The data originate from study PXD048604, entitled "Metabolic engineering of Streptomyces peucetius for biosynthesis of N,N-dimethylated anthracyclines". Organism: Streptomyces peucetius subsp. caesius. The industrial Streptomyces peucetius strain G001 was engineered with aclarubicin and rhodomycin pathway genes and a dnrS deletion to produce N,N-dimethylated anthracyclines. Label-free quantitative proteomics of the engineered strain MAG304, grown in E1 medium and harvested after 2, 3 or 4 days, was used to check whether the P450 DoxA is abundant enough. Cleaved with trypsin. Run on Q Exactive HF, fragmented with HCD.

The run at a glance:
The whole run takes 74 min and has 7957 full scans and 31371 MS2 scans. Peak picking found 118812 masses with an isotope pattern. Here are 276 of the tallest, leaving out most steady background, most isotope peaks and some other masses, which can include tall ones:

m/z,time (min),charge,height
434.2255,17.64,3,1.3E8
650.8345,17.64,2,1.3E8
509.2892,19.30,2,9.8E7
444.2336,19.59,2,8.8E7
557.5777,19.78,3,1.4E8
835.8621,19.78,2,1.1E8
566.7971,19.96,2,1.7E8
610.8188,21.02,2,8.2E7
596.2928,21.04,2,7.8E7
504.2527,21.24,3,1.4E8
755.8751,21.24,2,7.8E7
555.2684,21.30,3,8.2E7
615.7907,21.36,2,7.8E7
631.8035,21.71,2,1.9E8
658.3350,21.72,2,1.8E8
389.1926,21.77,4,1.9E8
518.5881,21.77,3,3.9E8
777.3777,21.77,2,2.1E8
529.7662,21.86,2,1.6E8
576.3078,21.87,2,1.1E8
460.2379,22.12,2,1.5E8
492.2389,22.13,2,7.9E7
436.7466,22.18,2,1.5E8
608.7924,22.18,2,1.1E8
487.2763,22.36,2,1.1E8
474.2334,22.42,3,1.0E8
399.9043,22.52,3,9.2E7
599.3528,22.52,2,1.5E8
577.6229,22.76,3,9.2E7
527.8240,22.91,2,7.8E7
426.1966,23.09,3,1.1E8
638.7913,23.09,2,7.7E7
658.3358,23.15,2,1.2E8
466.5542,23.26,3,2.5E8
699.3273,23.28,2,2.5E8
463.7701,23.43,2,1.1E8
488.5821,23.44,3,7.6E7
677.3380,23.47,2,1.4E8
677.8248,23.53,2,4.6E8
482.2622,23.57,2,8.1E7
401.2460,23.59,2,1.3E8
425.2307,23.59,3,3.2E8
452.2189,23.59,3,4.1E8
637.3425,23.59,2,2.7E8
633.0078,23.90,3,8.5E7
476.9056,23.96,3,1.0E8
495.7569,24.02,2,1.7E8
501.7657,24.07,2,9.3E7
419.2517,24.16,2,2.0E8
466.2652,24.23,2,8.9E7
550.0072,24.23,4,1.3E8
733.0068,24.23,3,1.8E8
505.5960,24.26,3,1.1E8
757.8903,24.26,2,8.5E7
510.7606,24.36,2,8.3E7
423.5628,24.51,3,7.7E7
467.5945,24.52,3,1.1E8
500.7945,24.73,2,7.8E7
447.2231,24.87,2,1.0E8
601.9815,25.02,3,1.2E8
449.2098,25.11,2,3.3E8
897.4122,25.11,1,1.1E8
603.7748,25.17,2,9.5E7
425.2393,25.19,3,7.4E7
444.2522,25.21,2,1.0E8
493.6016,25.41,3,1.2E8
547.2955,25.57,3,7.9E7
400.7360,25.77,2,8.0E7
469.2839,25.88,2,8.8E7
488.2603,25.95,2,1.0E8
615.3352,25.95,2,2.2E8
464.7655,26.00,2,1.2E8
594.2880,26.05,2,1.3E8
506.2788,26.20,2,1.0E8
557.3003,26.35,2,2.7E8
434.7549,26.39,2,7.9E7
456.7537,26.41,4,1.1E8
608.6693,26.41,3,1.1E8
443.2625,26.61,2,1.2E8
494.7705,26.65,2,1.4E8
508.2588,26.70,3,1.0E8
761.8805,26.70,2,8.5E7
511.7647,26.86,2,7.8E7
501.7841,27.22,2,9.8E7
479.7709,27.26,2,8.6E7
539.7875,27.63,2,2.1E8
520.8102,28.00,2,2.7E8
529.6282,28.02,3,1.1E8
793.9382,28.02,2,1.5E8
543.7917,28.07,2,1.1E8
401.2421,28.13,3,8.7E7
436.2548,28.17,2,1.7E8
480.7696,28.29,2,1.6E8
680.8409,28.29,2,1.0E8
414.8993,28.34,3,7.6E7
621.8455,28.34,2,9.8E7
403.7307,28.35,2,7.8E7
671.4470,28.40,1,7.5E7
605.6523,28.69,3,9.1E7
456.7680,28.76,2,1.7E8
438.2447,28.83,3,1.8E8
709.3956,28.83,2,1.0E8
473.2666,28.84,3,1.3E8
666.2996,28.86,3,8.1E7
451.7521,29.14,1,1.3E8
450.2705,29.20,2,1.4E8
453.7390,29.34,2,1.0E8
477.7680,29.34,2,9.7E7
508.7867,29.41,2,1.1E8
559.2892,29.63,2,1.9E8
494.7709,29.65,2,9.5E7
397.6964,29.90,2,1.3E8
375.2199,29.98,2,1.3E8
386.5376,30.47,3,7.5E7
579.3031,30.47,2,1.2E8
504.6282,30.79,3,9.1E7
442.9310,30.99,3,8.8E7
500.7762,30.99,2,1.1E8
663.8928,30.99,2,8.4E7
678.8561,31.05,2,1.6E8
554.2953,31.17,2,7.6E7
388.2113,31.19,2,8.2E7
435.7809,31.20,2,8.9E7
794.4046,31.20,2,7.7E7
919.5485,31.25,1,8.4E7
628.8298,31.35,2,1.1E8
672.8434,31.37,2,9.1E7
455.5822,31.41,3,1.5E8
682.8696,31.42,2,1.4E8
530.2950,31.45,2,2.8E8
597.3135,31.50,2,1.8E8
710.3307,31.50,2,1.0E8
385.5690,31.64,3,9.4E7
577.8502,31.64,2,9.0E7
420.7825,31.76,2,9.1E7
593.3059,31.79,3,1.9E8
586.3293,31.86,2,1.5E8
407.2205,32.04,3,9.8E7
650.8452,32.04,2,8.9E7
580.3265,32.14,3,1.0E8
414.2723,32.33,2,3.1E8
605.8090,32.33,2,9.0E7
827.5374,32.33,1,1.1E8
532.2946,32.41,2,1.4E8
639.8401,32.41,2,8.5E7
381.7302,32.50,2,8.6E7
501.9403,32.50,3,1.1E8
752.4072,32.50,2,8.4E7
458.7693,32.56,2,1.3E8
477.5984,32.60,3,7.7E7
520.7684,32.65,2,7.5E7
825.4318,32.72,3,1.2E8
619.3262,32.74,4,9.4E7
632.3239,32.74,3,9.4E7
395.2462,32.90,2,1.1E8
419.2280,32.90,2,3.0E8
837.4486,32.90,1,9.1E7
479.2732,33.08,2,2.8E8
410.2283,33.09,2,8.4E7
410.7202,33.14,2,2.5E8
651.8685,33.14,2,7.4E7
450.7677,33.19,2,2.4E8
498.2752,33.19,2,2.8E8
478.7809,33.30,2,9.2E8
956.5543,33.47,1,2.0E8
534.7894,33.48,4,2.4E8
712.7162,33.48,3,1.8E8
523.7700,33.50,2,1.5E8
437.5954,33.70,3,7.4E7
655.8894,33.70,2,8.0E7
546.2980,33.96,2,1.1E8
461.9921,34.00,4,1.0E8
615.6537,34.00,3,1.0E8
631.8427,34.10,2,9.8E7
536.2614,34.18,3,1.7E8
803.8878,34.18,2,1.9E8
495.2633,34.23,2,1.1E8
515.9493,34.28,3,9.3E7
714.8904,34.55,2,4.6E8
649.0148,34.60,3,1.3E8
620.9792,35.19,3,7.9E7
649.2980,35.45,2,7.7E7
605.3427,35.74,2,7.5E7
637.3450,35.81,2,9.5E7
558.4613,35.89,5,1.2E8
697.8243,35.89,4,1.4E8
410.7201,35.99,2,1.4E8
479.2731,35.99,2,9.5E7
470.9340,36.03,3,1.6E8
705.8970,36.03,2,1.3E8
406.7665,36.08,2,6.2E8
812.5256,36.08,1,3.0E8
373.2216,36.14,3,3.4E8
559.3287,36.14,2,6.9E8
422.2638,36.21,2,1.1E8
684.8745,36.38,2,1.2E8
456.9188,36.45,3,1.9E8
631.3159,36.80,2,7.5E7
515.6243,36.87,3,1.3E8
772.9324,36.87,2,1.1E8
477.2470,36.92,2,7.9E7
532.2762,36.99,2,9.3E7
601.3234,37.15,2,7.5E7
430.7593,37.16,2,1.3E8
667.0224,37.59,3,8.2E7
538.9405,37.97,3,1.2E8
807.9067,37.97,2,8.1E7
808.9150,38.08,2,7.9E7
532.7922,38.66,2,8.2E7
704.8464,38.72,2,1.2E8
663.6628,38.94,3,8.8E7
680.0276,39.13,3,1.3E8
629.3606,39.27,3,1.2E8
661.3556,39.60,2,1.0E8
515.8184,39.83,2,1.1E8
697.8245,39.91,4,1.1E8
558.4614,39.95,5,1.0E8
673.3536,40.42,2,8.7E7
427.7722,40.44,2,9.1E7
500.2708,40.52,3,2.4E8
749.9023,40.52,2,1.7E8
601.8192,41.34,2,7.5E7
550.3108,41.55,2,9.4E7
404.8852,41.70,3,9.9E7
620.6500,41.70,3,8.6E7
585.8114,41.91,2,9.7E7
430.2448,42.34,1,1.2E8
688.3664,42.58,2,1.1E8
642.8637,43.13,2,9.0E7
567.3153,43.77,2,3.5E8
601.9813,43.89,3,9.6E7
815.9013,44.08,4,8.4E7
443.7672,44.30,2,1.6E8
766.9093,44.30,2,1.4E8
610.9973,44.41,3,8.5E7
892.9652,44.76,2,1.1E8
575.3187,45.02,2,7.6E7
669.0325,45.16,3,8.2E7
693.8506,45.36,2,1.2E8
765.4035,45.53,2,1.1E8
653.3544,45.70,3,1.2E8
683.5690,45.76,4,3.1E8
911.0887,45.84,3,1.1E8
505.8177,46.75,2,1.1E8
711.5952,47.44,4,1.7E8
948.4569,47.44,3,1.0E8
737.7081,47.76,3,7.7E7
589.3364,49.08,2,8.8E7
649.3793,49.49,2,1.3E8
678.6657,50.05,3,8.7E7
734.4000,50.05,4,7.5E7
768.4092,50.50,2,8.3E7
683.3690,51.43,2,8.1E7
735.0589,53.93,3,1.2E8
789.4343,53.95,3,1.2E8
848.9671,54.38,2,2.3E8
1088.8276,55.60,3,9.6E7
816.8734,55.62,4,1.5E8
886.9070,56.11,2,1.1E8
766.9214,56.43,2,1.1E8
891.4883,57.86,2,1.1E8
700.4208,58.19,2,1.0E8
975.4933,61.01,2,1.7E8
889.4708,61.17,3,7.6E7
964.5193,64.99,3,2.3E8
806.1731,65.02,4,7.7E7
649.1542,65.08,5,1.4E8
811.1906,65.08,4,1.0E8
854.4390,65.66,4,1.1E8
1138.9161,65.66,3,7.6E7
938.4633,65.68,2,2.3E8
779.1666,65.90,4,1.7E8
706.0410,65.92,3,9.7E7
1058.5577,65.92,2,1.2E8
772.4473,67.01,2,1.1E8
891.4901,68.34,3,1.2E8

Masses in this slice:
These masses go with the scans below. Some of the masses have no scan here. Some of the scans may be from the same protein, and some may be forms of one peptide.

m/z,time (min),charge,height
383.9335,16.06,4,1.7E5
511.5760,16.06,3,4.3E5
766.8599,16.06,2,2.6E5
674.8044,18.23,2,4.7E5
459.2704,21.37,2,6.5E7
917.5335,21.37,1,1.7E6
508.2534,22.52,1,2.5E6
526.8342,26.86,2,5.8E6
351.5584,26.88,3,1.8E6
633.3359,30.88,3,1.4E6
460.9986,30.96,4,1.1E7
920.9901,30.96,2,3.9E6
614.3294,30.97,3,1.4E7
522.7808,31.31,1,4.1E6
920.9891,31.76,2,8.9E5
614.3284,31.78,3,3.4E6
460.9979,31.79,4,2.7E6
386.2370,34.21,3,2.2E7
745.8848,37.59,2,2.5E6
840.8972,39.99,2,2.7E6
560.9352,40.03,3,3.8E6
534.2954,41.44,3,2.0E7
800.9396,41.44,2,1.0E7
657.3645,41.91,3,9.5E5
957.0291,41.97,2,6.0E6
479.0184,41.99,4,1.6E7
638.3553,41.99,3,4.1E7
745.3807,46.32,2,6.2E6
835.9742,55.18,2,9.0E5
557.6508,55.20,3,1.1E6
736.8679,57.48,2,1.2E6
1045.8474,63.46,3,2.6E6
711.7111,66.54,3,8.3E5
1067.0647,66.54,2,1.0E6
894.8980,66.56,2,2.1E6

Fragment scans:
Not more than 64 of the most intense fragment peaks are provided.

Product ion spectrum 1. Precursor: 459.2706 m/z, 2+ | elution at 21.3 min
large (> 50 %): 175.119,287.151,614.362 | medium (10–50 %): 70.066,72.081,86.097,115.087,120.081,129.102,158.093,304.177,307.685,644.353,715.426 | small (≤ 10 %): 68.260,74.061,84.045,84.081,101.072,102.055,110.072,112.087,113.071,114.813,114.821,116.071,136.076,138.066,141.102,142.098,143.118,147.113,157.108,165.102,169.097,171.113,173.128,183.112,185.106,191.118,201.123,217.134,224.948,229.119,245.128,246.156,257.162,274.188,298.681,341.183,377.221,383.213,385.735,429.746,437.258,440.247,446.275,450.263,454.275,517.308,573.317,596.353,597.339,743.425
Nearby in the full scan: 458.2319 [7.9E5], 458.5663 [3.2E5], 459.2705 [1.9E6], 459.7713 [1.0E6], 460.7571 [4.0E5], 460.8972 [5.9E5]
Fragment matches: 70.066 imm P, 72.081 imm V, 74.061 imm T, 112.087 imm R-NH3, 120.081 imm F, 141.102 PA-CO internal, 143.118 AV-CO internal, 157.108 y1-H2O, 158.093 y1-NH3, 169.097 PA internal, 171.113 AV internal, 175.119 y1, 257.162 y2-NH3, 274.188 y2, 287.151 b2-NH3, 298.681 y6-H2O++, 304.177 b2, 307.685 y6++, 341.183 PATA internal, 377.221 y7-NH3++, 385.735 y7++, 446.275 y4, 450.263 p-H2O++, 517.308 y5, 573.317 b5, 596.353 y6-H2O, 597.339 y6-NH3, 614.362 y6, 644.353 b6, 715.426 a7, 743.425 b7
Possible identities:
1) FRPATAVR [0.99]

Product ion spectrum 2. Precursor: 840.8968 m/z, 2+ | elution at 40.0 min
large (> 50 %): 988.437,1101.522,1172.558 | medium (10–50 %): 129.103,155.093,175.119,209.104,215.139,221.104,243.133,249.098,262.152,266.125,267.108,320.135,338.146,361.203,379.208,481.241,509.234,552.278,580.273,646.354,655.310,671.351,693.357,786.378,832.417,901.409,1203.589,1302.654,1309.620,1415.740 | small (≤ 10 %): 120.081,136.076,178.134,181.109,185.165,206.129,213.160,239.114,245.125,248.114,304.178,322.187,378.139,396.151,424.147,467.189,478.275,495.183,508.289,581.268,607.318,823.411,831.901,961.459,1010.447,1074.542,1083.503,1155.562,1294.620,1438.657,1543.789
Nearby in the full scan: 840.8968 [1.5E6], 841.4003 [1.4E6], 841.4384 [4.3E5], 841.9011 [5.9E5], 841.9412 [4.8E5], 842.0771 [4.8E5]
Fragment matches: 120.081 imm F, 136.076 imm Y, 175.119 y1, 181.109 HA-CO internal, 209.104 HA internal, 215.139 a2, 239.114 EH-CO internal, 243.133 b2, 245.125 y2-NH3, 249.098 EH-H2O internal, 262.152 y2, 267.108 EH internal, 320.135 EHA-H2O internal, 322.187 HAL internal, 338.146 EHA internal, 378.139 EEH-H2O internal, 396.151 EEH internal, 467.189 EEHA internal, 481.241 a4, 508.289 y4, 509.234 b4, 552.278 a5, 580.273 b5, 655.310 y11++, 671.351 y5, 693.357 b6, 786.378 y6, 901.409 y7, 988.437 y8, 1010.447 b9, 1083.503 y9-H2O, 1101.522 y9, 1172.558 y10, 1309.620 y11, 1438.657 y12
Possible identities:
1) LEEHALSDDYFVSR [0.99]

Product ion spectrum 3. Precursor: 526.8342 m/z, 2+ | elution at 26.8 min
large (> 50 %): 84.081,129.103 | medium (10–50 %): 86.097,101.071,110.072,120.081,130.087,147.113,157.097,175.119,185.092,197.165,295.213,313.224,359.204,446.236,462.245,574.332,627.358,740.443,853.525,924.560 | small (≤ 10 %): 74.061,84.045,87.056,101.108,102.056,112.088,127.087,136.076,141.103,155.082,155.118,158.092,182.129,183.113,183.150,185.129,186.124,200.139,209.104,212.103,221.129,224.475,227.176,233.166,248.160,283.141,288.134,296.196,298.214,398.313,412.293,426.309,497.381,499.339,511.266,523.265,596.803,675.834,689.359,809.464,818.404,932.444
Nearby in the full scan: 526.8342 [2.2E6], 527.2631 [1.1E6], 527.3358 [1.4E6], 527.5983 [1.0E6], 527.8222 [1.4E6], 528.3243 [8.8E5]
Fragment matches: 84.081 imm K-NH3, 86.097 imm L/I, 101.108 a1, 112.088 imm R-NH3, 158.092 y1-NH3, 175.119 y1, 182.129 b2-H2O, 183.113 b2-NH3, 200.139 b2, 212.103 PGG internal, 283.141 PGGA internal, 295.213 b3-H2O, 296.196 b3-NH3, 298.214 ALI internal, 313.224 b3, 398.313 a4, 426.309 b4, 511.266 y6-NH3, 627.358 y7, 740.443 y8, 853.525 y9, 924.560 y10
Possible identities:
1) KALIVPGGAAR [0.99]

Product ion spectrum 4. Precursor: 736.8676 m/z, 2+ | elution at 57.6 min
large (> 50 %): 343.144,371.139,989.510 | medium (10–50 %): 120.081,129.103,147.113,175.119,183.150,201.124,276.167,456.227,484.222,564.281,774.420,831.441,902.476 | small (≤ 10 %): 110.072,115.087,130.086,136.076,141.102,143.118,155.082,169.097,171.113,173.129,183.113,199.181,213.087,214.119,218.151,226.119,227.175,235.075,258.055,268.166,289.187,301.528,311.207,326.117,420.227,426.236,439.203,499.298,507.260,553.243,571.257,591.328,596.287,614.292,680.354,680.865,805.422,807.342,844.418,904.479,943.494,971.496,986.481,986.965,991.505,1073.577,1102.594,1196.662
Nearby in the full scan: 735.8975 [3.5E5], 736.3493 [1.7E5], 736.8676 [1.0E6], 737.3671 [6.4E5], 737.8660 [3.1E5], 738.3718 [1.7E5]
Fragment matches: 129.103 y1-H2O, 130.086 y1-NH3, 143.118 IG-CO internal, 147.113 y1, 155.082 GP internal, 171.113 IG internal, 199.181 LI-CO internal, 201.124 y2-NH3, 218.151 y2, 226.119 AGP internal, 227.175 LI internal, 258.055 b2, 268.166 GPI internal, 289.187 y3, 343.144 a3, 371.139 b3, 420.227 y4, 456.227 a4, 484.222 b4, 507.260 y5, 553.243 b5-H2O, 564.281 y6, 571.257 b5, 774.420 y8, 831.441 y9, 902.476 y10, 971.496 y11-H2O, 989.510 y11, 1102.594 y12
Possible identities:
1) C[+57.0215]N[-17.0265]LISAGPIGSMAAK [0.75]
2) anything else [0.25]

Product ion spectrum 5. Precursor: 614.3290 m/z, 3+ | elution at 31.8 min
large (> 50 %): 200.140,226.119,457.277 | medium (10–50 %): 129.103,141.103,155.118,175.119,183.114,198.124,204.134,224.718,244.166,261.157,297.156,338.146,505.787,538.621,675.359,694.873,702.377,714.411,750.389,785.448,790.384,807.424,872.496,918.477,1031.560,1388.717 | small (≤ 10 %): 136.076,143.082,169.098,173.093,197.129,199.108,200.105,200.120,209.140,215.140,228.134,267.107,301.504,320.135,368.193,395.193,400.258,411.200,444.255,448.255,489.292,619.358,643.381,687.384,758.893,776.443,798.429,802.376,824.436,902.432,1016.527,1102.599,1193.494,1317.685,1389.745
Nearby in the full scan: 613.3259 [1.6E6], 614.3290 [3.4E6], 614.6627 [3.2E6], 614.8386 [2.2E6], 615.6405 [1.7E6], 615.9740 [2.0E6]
Fragment matches: 175.119 y1, 200.140 a2, 228.134 b2, 297.156 PQA internal, 411.200 PQAN internal, 489.292 y3, 538.621 y14+++, 675.359 y5, 694.873 y12++, 750.389 y13-NH3++, 758.893 y13++, 790.384 y6, 807.424 y14++, 918.477 y7, 1031.560 y8, 1102.599 y9, 1317.685 y11, 1388.717 y12
Possible identities:
1) NIPQANTALKN[+0.9840]GEWKR [0.99]

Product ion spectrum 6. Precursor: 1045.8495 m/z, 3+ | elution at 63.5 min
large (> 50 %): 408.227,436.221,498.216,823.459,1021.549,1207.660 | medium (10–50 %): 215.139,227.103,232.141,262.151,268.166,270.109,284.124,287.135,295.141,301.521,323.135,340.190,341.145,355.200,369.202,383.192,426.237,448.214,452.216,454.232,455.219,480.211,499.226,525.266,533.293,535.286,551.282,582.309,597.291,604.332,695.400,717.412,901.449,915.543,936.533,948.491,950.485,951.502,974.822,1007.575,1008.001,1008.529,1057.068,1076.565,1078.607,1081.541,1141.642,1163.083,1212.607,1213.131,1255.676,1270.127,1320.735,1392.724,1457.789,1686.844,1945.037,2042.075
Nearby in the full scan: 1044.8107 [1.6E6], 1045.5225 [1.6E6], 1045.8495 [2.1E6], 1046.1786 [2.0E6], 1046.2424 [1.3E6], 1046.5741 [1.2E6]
Fragment matches: 232.141 y2, 270.109 PDG internal, 284.124 APD internal, 341.145 APDG internal, 369.202 y3, 383.192 PDGI internal, 498.216 PDGID internal, 582.309 y5, 597.291 PDGIDV internal, 604.332 y12++, 695.400 y6, 823.459 y8, 936.533 y9, 950.485 y19++, 1007.575 y10, 1008.001 y20++, 1078.607 y11, 1081.541 y21++, 1163.083 y22++, 1207.660 y12, 1212.607 y23++, 1270.127 y24++, 1320.735 y13, 1457.789 y14, 1686.844 y17
Possible identities:
1) AAAPDGIDVYFDNVGGDHLEAAIGALNVHGR as its M+1 isotope [0.99]

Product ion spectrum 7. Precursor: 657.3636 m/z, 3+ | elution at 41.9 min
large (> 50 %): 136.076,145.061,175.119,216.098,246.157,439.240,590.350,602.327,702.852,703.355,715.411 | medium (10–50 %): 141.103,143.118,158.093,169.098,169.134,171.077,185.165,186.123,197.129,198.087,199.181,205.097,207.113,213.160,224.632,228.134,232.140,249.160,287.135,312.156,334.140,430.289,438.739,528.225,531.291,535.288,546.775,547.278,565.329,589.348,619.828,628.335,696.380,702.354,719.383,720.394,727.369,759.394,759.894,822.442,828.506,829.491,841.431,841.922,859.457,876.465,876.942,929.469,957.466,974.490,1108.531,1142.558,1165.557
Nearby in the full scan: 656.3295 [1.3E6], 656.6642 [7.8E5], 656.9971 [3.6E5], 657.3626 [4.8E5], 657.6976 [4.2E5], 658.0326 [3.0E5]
Fragment matches: 158.093 y1-NH3, 175.119 y1, 246.157 y2, 531.291 y5, 602.327 y6, 619.828 b11-NH3++, 628.335 b11++, 715.411 y7, 720.394 b13++, 727.369 b7, 828.506 y8, 929.469 a9, 957.466 b9
Possible identities:
1) ALGRAEETEK[+57.0215]LIAGIDAR [0.40]
2) anything else [0.60]

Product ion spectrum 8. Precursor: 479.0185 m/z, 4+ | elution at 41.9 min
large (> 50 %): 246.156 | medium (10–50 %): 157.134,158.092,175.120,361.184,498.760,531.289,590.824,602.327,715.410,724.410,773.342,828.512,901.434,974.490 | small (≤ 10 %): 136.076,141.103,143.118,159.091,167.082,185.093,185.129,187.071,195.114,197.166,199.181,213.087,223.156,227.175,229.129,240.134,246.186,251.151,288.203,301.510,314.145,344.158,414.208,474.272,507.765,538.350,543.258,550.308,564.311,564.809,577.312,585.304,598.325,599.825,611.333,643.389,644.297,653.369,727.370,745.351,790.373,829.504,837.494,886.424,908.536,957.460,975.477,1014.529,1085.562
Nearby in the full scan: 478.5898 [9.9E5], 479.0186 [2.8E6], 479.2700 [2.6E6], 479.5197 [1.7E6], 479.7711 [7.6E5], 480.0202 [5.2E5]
Fragment matches: 157.134 a2, 158.092 y1-NH3, 175.120 y1, 185.129 b2, 187.071 DA internal, 199.181 LI-CO internal, 227.175 LI internal, 229.129 y2-NH3, 246.156 y2, 344.158 y3-NH3, 361.184 y3, 414.208 GRAE internal, 474.272 y4, 531.289 y5, 585.304 y6-NH3, 590.824 b11-H2O++, 598.325 b6, 599.825 b11++, 602.327 y6, 715.410 y7, 727.370 b7, 957.460 b9, 1085.562 b10
Possible identities:
1) ALGRAEETEKLIAGIDAR [0.99]

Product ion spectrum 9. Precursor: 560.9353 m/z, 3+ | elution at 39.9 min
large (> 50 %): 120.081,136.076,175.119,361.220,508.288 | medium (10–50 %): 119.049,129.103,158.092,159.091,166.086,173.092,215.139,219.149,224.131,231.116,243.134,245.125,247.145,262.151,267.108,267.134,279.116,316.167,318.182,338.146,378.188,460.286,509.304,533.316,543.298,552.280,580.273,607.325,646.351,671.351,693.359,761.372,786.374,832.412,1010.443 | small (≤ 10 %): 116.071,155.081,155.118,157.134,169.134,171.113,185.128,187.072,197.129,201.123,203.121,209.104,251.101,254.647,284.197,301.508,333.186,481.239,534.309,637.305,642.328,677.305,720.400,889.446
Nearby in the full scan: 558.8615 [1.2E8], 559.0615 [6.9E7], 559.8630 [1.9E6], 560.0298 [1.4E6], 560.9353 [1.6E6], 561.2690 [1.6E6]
The same neutral mass as scan 2, in a different charge state and at about the same time. Recurring here: that scan's b5, b6, b9, y1, y2, y4, y5 and y6.
Fragment matches: 120.081 imm F, 136.076 imm Y, 157.134 AL-CO internal, 158.092 y1-NH3, 175.119 y1, 185.128 AL internal, 201.123 LS internal, 209.104 HA internal, 215.139 a2, 219.149 FV-CO internal, 243.134 b2, 245.125 y2-NH3, 247.145 FV internal, 254.647 y4++, 262.151 y2, 267.108 EH internal, 338.146 EHA internal, 361.220 y3, 508.288 y4, 552.280 a5, 580.273 b5, 671.351 y5, 693.359 b6, 786.374 y6, 1010.443 b9
Possible identities:
1) LEEHALSDDYFVSR [0.99]

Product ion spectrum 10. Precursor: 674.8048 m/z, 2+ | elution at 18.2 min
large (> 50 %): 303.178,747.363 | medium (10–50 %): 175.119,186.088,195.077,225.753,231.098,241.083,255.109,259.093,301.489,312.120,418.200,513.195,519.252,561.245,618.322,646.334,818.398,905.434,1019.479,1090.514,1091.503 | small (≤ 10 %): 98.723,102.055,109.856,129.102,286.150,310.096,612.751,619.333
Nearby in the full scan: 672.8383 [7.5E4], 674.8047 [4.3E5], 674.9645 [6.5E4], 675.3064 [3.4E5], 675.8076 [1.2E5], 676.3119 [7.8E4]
Fragment matches: 102.055 a1, 175.119 y1, 186.088 AN internal, 231.098 a2, 241.083 b2-H2O, 259.093 b2, 286.150 y2-NH3, 303.178 y2, 312.120 b3-H2O, 418.200 y3, 513.195 b5-H2O, 519.252 y4, 618.322 y5, 747.363 y6, 818.398 y7, 905.434 y8, 1019.479 y9, 1090.514 y10
Possible identities:
1) EEANSAEVTDQR [0.99]

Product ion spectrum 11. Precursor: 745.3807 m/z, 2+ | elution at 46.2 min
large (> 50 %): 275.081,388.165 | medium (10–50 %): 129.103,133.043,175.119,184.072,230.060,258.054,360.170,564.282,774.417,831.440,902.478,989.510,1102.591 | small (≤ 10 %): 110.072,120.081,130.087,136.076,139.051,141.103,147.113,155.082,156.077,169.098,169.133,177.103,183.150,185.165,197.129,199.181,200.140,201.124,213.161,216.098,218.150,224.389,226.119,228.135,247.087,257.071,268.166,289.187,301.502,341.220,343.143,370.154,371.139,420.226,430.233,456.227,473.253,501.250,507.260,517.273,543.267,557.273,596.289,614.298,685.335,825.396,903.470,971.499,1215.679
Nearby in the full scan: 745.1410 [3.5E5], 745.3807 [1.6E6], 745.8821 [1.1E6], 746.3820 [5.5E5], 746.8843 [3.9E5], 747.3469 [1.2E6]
Fragment matches: 129.103 y1-H2O, 130.087 y1-NH3, 133.043 a1, 147.113 y1, 155.082 GP internal, 200.140 y2-H2O, 201.124 y2-NH3, 216.098 SAG internal, 218.150 y2, 226.119 AGP internal, 228.135 NL internal, 247.087 a2, 257.071 b2-H2O, 258.054 b2-NH3, 268.166 GPI internal, 275.081 b2, 289.187 y3, 341.220 NLI internal, 360.170 a3, 370.154 b3-H2O, 371.139 b3-NH3, 388.165 b3, 420.226 y4, 473.253 a4, 501.250 b4, 507.260 y5, 557.273 PIGSMA internal, 564.282 y6, 774.417 y8, 831.440 y9, 902.478 y10, 971.499 y11-H2O, 989.510 y11, 1102.591 y12, 1215.679 y13
Possible identities:
1) C[+57.0215]NLISAGPIGSMAAK [0.99]

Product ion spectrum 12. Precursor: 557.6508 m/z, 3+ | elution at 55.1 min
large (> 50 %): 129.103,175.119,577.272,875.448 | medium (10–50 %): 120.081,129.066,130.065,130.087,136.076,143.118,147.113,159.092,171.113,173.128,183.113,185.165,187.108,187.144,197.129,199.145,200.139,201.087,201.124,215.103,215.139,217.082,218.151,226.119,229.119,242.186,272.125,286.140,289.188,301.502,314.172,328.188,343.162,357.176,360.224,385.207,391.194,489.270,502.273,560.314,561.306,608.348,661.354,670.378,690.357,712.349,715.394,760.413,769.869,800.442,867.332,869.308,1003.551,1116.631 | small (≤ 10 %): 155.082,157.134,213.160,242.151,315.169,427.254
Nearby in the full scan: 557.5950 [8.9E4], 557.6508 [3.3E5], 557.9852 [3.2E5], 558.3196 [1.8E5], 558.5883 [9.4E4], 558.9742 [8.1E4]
Fragment matches: 129.066 b2, 129.103 y1-H2O, 130.087 y1-NH3, 147.113 y1, 200.139 y2-H2O, 201.124 y2-NH3, 218.151 y2, 242.151 b3, 272.125 AEA internal, 286.140 GID internal, 289.188 y3, 314.172 DVV internal, 328.188 IDV internal, 343.162 AEAA internal, 357.176 b4, 360.224 y4, 385.207 GIDV internal, 427.254 IDVV internal, 489.270 y5, 502.273 y10++, 560.314 y6, 608.348 y12++, 661.354 y7, 715.394 y14++, 760.413 y8, 800.442 y16++, 875.448 y9, 1003.551 y10, 1116.631 y11
Possible identities:
1) AGIDVVLKDVTAEAAAK [0.99]

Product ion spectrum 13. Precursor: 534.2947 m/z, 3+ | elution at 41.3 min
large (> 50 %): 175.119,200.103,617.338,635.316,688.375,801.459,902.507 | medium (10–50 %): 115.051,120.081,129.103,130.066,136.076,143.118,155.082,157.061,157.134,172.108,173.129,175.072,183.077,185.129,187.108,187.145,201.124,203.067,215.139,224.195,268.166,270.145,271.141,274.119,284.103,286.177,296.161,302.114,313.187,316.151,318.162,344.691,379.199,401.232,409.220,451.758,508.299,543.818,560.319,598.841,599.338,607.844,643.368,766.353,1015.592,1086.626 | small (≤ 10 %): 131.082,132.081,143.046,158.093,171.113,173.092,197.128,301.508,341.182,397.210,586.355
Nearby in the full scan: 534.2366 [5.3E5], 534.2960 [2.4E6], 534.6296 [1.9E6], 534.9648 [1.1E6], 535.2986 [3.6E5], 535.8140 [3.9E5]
Fragment matches: 157.134 LA-CO internal, 158.093 y1-NH3, 172.108 AQ-CO internal, 175.072 a2, 175.119 y1, 185.129 LA internal, 187.145 LT-CO internal, 197.128 LT-H2O internal, 200.103 AQ internal, 203.067 b2, 215.139 LT internal, 268.166 ALT-H2O internal, 271.141 AQA internal, 286.177 ALT internal, 313.187 LAQ internal, 316.151 b3, 344.691 y6++, 401.232 y7++, 451.758 y8++, 508.299 y9++, 543.818 y10++, 560.319 y4, 598.841 y11-H2O++, 607.844 y11++, 617.338 y5, 643.368 y12++, 688.375 y6, 801.459 y7, 902.507 y8, 1015.592 y9, 1086.626 y10
Possible identities:
1) SDLAQALTIAGKQER [0.99]

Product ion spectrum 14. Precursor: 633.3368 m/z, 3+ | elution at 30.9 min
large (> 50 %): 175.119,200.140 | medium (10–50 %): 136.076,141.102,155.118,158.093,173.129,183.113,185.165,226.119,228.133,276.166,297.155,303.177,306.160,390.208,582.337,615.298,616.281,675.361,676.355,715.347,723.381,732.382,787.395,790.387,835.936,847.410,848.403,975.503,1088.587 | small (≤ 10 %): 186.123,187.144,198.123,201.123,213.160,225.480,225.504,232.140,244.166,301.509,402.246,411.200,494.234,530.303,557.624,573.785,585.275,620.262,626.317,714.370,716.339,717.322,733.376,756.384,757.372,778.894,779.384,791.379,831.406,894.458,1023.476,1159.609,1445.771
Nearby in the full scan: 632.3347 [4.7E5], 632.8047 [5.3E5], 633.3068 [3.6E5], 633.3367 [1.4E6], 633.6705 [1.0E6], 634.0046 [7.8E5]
Against scan 5, the neutral mass is about 57.02 Da heavier. The peaks in common include scan 5's b2 and y1. Shifted by that mass: that scan's y6 to 847.410, y7 to 975.503, y8 to 1088.587, y9 to 1159.609, y12 to 1445.771.
Fragment matches: 158.093 y1-NH3, 175.119 y1, 200.140 a2, 228.133 b2, 297.155 PQA internal, 411.200 PQAN internal, 557.624 y14+++, 676.355 b13++, 714.370 y12-H2O++, 715.347 y5-H2O, 716.339 y5-NH3, 723.381 y12++, 733.376 y5, 778.894 y13-NH3++, 787.395 y13++, 835.936 y14++, 847.410 y6, 975.503 y7, 1088.587 y8, 1159.609 y9, 1445.771 y12
Possible identities:
1) NIPQANTALKNGEWK[+58.0055]R [0.70]
2) anything else [0.30]

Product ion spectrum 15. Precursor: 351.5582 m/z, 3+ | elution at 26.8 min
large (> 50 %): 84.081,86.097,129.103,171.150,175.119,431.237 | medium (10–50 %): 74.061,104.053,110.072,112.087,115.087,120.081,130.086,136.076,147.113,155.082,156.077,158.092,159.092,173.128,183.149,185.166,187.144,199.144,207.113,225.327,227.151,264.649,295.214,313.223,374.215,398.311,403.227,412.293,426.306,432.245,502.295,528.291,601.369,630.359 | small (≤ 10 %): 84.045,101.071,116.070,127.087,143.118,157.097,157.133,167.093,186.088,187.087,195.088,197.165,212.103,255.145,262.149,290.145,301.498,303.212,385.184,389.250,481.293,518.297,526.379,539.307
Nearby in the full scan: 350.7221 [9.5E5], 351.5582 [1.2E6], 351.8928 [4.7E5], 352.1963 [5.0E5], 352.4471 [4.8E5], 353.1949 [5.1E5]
Same neutral mass as scan 3, at another charge and at about the same time. Recurring here: scan 3's b3, b4 and y1.
Fragment matches: 84.081 imm K-NH3, 86.097 imm L/I, 112.087 imm R-NH3, 158.092 y1-NH3, 175.119 y1, 186.088 GGA internal, 212.103 PGG internal, 264.649 y6++, 295.214 b3-H2O, 313.223 b3, 374.215 y4, 398.311 a4, 426.306 b4, 431.237 y5, 528.291 y6
Possible identities:
1) KALIVPGGAAR [0.99]

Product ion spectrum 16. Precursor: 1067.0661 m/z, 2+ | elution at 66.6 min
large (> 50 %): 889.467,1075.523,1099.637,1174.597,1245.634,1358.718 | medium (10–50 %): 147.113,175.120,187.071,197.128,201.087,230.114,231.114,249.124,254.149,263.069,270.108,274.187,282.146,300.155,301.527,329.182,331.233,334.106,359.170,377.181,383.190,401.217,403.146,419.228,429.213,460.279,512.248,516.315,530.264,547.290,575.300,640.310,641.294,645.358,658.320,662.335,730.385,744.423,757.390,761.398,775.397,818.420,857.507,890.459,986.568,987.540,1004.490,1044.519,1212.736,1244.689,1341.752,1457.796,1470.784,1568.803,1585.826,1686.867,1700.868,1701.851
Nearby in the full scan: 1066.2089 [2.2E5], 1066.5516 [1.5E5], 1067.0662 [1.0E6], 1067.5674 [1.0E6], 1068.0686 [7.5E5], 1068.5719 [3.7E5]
Fragment matches: 147.113 y1, 187.071 b2, 201.087 EA internal, 230.114 TQ internal, 231.114 FT-H2O internal, 249.124 FT internal, 282.146 b3-H2O, 300.155 b3, 329.182 TQV internal, 331.233 y3, 359.170 FTQ-H2O internal, 377.181 FTQ internal, 403.146 SDEA internal, 419.228 GLFT internal, 429.213 b4-H2O, 460.279 y4, 530.264 b5-H2O, 575.300 y5, 658.320 b6-H2O, 662.335 y6, 757.390 b7-H2O, 761.398 y7, 775.397 b7, 818.420 y8, 889.467 y9, 1004.490 y10, 1075.523 y11, 1174.597 y12, 1245.634 y13, 1358.718 y14, 1457.796 y15, 1568.803 y16-NH3, 1585.826 y16, 1686.867 y17
Possible identities:
1) EGLFTQVLAVADAGVSDEALK [0.90]

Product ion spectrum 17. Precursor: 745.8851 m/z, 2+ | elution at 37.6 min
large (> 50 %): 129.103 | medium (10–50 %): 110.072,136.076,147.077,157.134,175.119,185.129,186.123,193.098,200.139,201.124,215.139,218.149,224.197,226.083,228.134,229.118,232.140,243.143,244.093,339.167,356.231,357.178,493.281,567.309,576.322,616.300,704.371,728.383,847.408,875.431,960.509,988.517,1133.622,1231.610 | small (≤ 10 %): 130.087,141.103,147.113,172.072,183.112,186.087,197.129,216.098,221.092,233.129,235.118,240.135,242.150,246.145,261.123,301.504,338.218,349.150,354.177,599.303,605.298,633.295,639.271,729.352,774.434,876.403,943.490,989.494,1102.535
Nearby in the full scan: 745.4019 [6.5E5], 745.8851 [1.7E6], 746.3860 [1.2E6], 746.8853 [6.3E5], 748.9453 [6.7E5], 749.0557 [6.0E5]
Fragment matches: 136.076 imm Y, 147.077 y2, 242.150 y3-H2O, 243.143 b3, 338.218 b4-H2O, 339.167 INE-H2O internal, 349.150 GYQ internal, 356.231 b4, 357.178 INE internal, 576.322 b6, 599.303 y6-NH3, 616.300 b12++, 704.371 b7, 875.431 b9, 988.517 b10, 1231.610 b12
Possible identities:
1) GGKIGYQGNINELAG [0.99]

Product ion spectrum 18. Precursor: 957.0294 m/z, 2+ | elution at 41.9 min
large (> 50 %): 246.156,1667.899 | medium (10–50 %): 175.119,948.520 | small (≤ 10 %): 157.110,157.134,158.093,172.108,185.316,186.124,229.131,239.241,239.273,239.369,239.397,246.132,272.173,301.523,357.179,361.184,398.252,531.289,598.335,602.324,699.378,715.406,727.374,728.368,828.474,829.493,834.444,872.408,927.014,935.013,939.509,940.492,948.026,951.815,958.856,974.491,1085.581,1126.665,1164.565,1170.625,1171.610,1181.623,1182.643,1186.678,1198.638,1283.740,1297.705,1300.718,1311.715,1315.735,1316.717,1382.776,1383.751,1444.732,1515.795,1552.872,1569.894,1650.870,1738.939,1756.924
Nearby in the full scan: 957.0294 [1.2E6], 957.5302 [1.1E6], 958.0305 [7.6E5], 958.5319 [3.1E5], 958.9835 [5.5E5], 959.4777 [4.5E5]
Same neutral mass as scan 8, at another charge and at about the same time. The peaks in common include scan 8's b6, b7, y1, y2, y3, y5, y6 and y7.
Fragment matches: 157.110 y1-H2O, 157.134 a2, 158.093 y1-NH3, 175.119 y1, 229.131 y2-NH3, 246.156 y2, 357.179 AGID internal, 361.184 y3, 398.252 b4, 531.289 y5, 598.335 b6, 602.324 y6, 699.378 a7, 715.406 y7, 727.374 b7, 834.444 b16++, 948.026 p-H2O++, 948.520 p-NH3++, 1181.623 b11-NH3, 1186.678 y11, 1198.638 b11, 1283.740 a12, 1297.705 y12-H2O, 1311.715 b12, 1315.735 y12, 1382.776 b13, 1515.795 y14, 1552.872 b15, 1650.870 b16-NH3, 1667.899 b16, 1738.939 b17
Possible identities:
1) ALGRAEETEKLIAGIDAR [0.99]

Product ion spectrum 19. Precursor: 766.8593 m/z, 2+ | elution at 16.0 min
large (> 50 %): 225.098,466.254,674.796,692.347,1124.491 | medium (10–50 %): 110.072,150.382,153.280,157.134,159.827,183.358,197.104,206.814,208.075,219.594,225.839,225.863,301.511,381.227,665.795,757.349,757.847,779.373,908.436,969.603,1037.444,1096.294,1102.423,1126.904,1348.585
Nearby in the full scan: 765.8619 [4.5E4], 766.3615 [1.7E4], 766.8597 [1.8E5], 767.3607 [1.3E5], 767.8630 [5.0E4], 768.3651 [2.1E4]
Fragment matches: 110.072 imm H, 157.134 a2, 197.104 SH-CO internal, 225.098 SH internal, 466.254 y4, 665.795 y12-H2O++, 674.796 y12++, 692.347 y6, 757.847 p-H2O++, 779.373 y7, 908.436 y8, 1037.444 y9, 1124.491 y10, 1348.585 y12
Possible identities:
1) AISHSEESPEPHGR [0.99]

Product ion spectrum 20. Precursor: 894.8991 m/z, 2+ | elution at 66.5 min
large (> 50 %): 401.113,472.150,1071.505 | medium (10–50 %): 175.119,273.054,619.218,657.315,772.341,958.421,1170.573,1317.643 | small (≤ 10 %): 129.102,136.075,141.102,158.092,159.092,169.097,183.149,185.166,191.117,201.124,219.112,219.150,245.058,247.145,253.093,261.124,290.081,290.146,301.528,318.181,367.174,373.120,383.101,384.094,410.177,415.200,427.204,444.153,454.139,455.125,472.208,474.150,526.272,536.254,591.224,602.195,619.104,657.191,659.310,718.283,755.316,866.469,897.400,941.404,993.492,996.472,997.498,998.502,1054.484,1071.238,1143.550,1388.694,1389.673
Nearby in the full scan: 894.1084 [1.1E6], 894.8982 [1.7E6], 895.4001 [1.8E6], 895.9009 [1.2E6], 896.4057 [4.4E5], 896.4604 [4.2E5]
Fragment matches: 158.092 y1-NH3, 159.092 imm W, 175.119 y1, 191.117 AF-CO internal, 219.112 AF internal, 219.150 FV-CO internal, 245.058 a2, 247.145 FV internal, 253.093 HD internal, 273.054 b2, 290.146 y2, 318.181 AFV internal, 373.120 a3, 383.101 b3-H2O, 401.113 b3, 410.177 y3-NH3, 415.200 LWD internal, 427.204 y3, 444.153 a4, 454.139 b4-H2O, 455.125 b4-NH3, 472.150 b4, 526.272 y4, 536.254 y8++, 591.224 a5, 602.195 b5-NH3, 619.218 b5, 657.315 y5, 718.283 b6, 755.316 y6-NH3, 772.341 y6, 958.421 y7, 1054.484 y8-NH3, 1071.505 y8, 1170.573 y9, 1317.643 y10
Possible identities:
1) C[+39.9949]EQAFVLWDMVHDR [0.75]
2) anything else [0.25]

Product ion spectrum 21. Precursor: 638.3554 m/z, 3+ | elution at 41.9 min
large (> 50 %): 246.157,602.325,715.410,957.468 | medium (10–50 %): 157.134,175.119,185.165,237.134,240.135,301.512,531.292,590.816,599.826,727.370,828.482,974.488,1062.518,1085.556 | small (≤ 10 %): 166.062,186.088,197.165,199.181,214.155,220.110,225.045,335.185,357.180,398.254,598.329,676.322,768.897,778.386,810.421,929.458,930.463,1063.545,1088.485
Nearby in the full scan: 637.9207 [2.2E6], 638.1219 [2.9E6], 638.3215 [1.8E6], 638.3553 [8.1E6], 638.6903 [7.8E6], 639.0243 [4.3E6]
The same neutral mass as scan 18, at another charge and at about the same time. Recurring here: scan 18's b4, b6, b7, y1, y2, y5, y6 and y7.
Fragment matches: 157.134 a2, 175.119 y1, 214.155 a3, 246.157 y2, 398.254 b4, 531.292 y5, 590.816 b11-H2O++, 598.329 b6, 599.826 b11++, 602.325 y6, 715.410 y7, 727.370 b7, 810.421 b8-H2O, 828.482 y8, 957.468 b9, 1085.556 b10
Possible identities:
1) ALGRAEETEKLIAGIDAR [0.99]

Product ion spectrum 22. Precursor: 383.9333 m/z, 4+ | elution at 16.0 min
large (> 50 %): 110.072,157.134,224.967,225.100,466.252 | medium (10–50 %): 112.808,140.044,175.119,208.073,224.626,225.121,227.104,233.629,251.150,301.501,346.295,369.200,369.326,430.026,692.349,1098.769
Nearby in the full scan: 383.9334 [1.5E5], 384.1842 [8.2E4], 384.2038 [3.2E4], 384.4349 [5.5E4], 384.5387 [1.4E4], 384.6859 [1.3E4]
Fragment matches: 110.072 imm H, 157.134 a2, 175.119 y1, 225.100 SH internal, 227.104 PE internal, 233.629 y4++, 369.200 y3, 466.252 y4, 692.349 y6
Possible identities:
1) AISHSEESPEPHGR [0.90]

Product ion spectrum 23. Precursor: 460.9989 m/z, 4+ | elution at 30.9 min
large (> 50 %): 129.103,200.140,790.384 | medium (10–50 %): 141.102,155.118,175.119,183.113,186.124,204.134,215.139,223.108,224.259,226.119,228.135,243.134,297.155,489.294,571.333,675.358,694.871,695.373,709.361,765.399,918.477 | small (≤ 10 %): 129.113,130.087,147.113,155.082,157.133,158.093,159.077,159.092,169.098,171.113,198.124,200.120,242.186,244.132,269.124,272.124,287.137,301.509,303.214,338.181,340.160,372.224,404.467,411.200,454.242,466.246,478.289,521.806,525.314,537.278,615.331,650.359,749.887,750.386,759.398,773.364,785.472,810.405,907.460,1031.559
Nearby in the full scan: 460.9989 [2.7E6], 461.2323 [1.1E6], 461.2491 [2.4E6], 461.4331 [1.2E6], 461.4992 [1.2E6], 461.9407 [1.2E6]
The same neutral mass as scan 5, in a different charge state. Shared peaks include scan 5's b2, y1, y3, y5, y6, y7, y8 and y12++.
Fragment matches: 129.113 imm R, 158.093 y1-NH3, 159.092 imm W, 175.119 y1, 200.140 a2, 228.135 b2, 269.124 ANT-H2O internal, 287.137 ANT internal, 297.155 PQA internal, 303.214 y2, 338.181 y5++, 411.200 PQAN internal, 489.294 y3, 675.358 y5, 694.871 y12++, 695.373 y12++ isotope, 749.887 y13-H2O++, 750.386 y13-NH3++, 773.364 y6-NH3, 790.384 y6, 810.405 b8, 918.477 y7, 1031.559 y8
Possible identities:
1) NIPQANTALKN[+0.9840]GEWKR [0.99]

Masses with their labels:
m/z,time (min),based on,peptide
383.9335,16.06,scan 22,AISHSEESPEPHGR
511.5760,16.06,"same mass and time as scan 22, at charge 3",AISHSEESPEPHGR
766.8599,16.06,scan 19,AISHSEESPEPHGR
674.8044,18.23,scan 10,EEANSAEVTDQR
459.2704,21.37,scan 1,FRPATAVR
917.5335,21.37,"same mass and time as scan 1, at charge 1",FRPATAVR
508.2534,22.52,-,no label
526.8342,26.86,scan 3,KALIVPGGAAR
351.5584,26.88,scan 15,KALIVPGGAAR
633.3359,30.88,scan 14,NIPQANTALKNGEWK[+58.0055]R (uncertain)
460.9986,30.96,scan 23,NIPQANTALKN[+0.9840]GEWKR
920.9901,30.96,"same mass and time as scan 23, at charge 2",NIPQANTALKN[+0.9840]GEWKR
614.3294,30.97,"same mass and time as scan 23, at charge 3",NIPQANTALKN[+0.9840]GEWKR
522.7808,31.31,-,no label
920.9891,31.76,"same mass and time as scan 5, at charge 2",NIPQANTALKN[+0.9840]GEWKR
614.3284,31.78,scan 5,NIPQANTALKN[+0.9840]GEWKR
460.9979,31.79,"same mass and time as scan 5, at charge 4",NIPQANTALKN[+0.9840]GEWKR
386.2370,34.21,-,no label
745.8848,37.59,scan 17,GGKIGYQGNINELAG
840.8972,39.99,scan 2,LEEHALSDDYFVSR
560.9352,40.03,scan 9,LEEHALSDDYFVSR
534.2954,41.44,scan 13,SDLAQALTIAGKQER
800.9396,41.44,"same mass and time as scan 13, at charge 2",SDLAQALTIAGKQER
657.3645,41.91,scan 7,ALGRAEETEK[+57.0215]LIAGIDAR (only a guess)
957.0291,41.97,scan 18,ALGRAEETEKLIAGIDAR
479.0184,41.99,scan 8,ALGRAEETEKLIAGIDAR
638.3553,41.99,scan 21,ALGRAEETEKLIAGIDAR
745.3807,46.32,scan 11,C[+57.0215]NLISAGPIGSMAAK
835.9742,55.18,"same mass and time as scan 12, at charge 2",AGIDVVLKDVTAEAAAK
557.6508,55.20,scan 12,AGIDVVLKDVTAEAAAK
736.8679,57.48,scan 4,C[+57.0215]N[-17.0265]LISAGPIGSMAAK (uncertain)
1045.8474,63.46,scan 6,AAAPDGIDVYFDNVGGDHLEAAIGALNVHGR as its M+1 isotope
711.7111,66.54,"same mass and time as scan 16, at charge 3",EGLFTQVLAVADAGVSDEALK
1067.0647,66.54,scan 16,EGLFTQVLAVADAGVSDEALK
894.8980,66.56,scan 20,C[+39.9949]EQAFVLWDMVHDR (uncertain)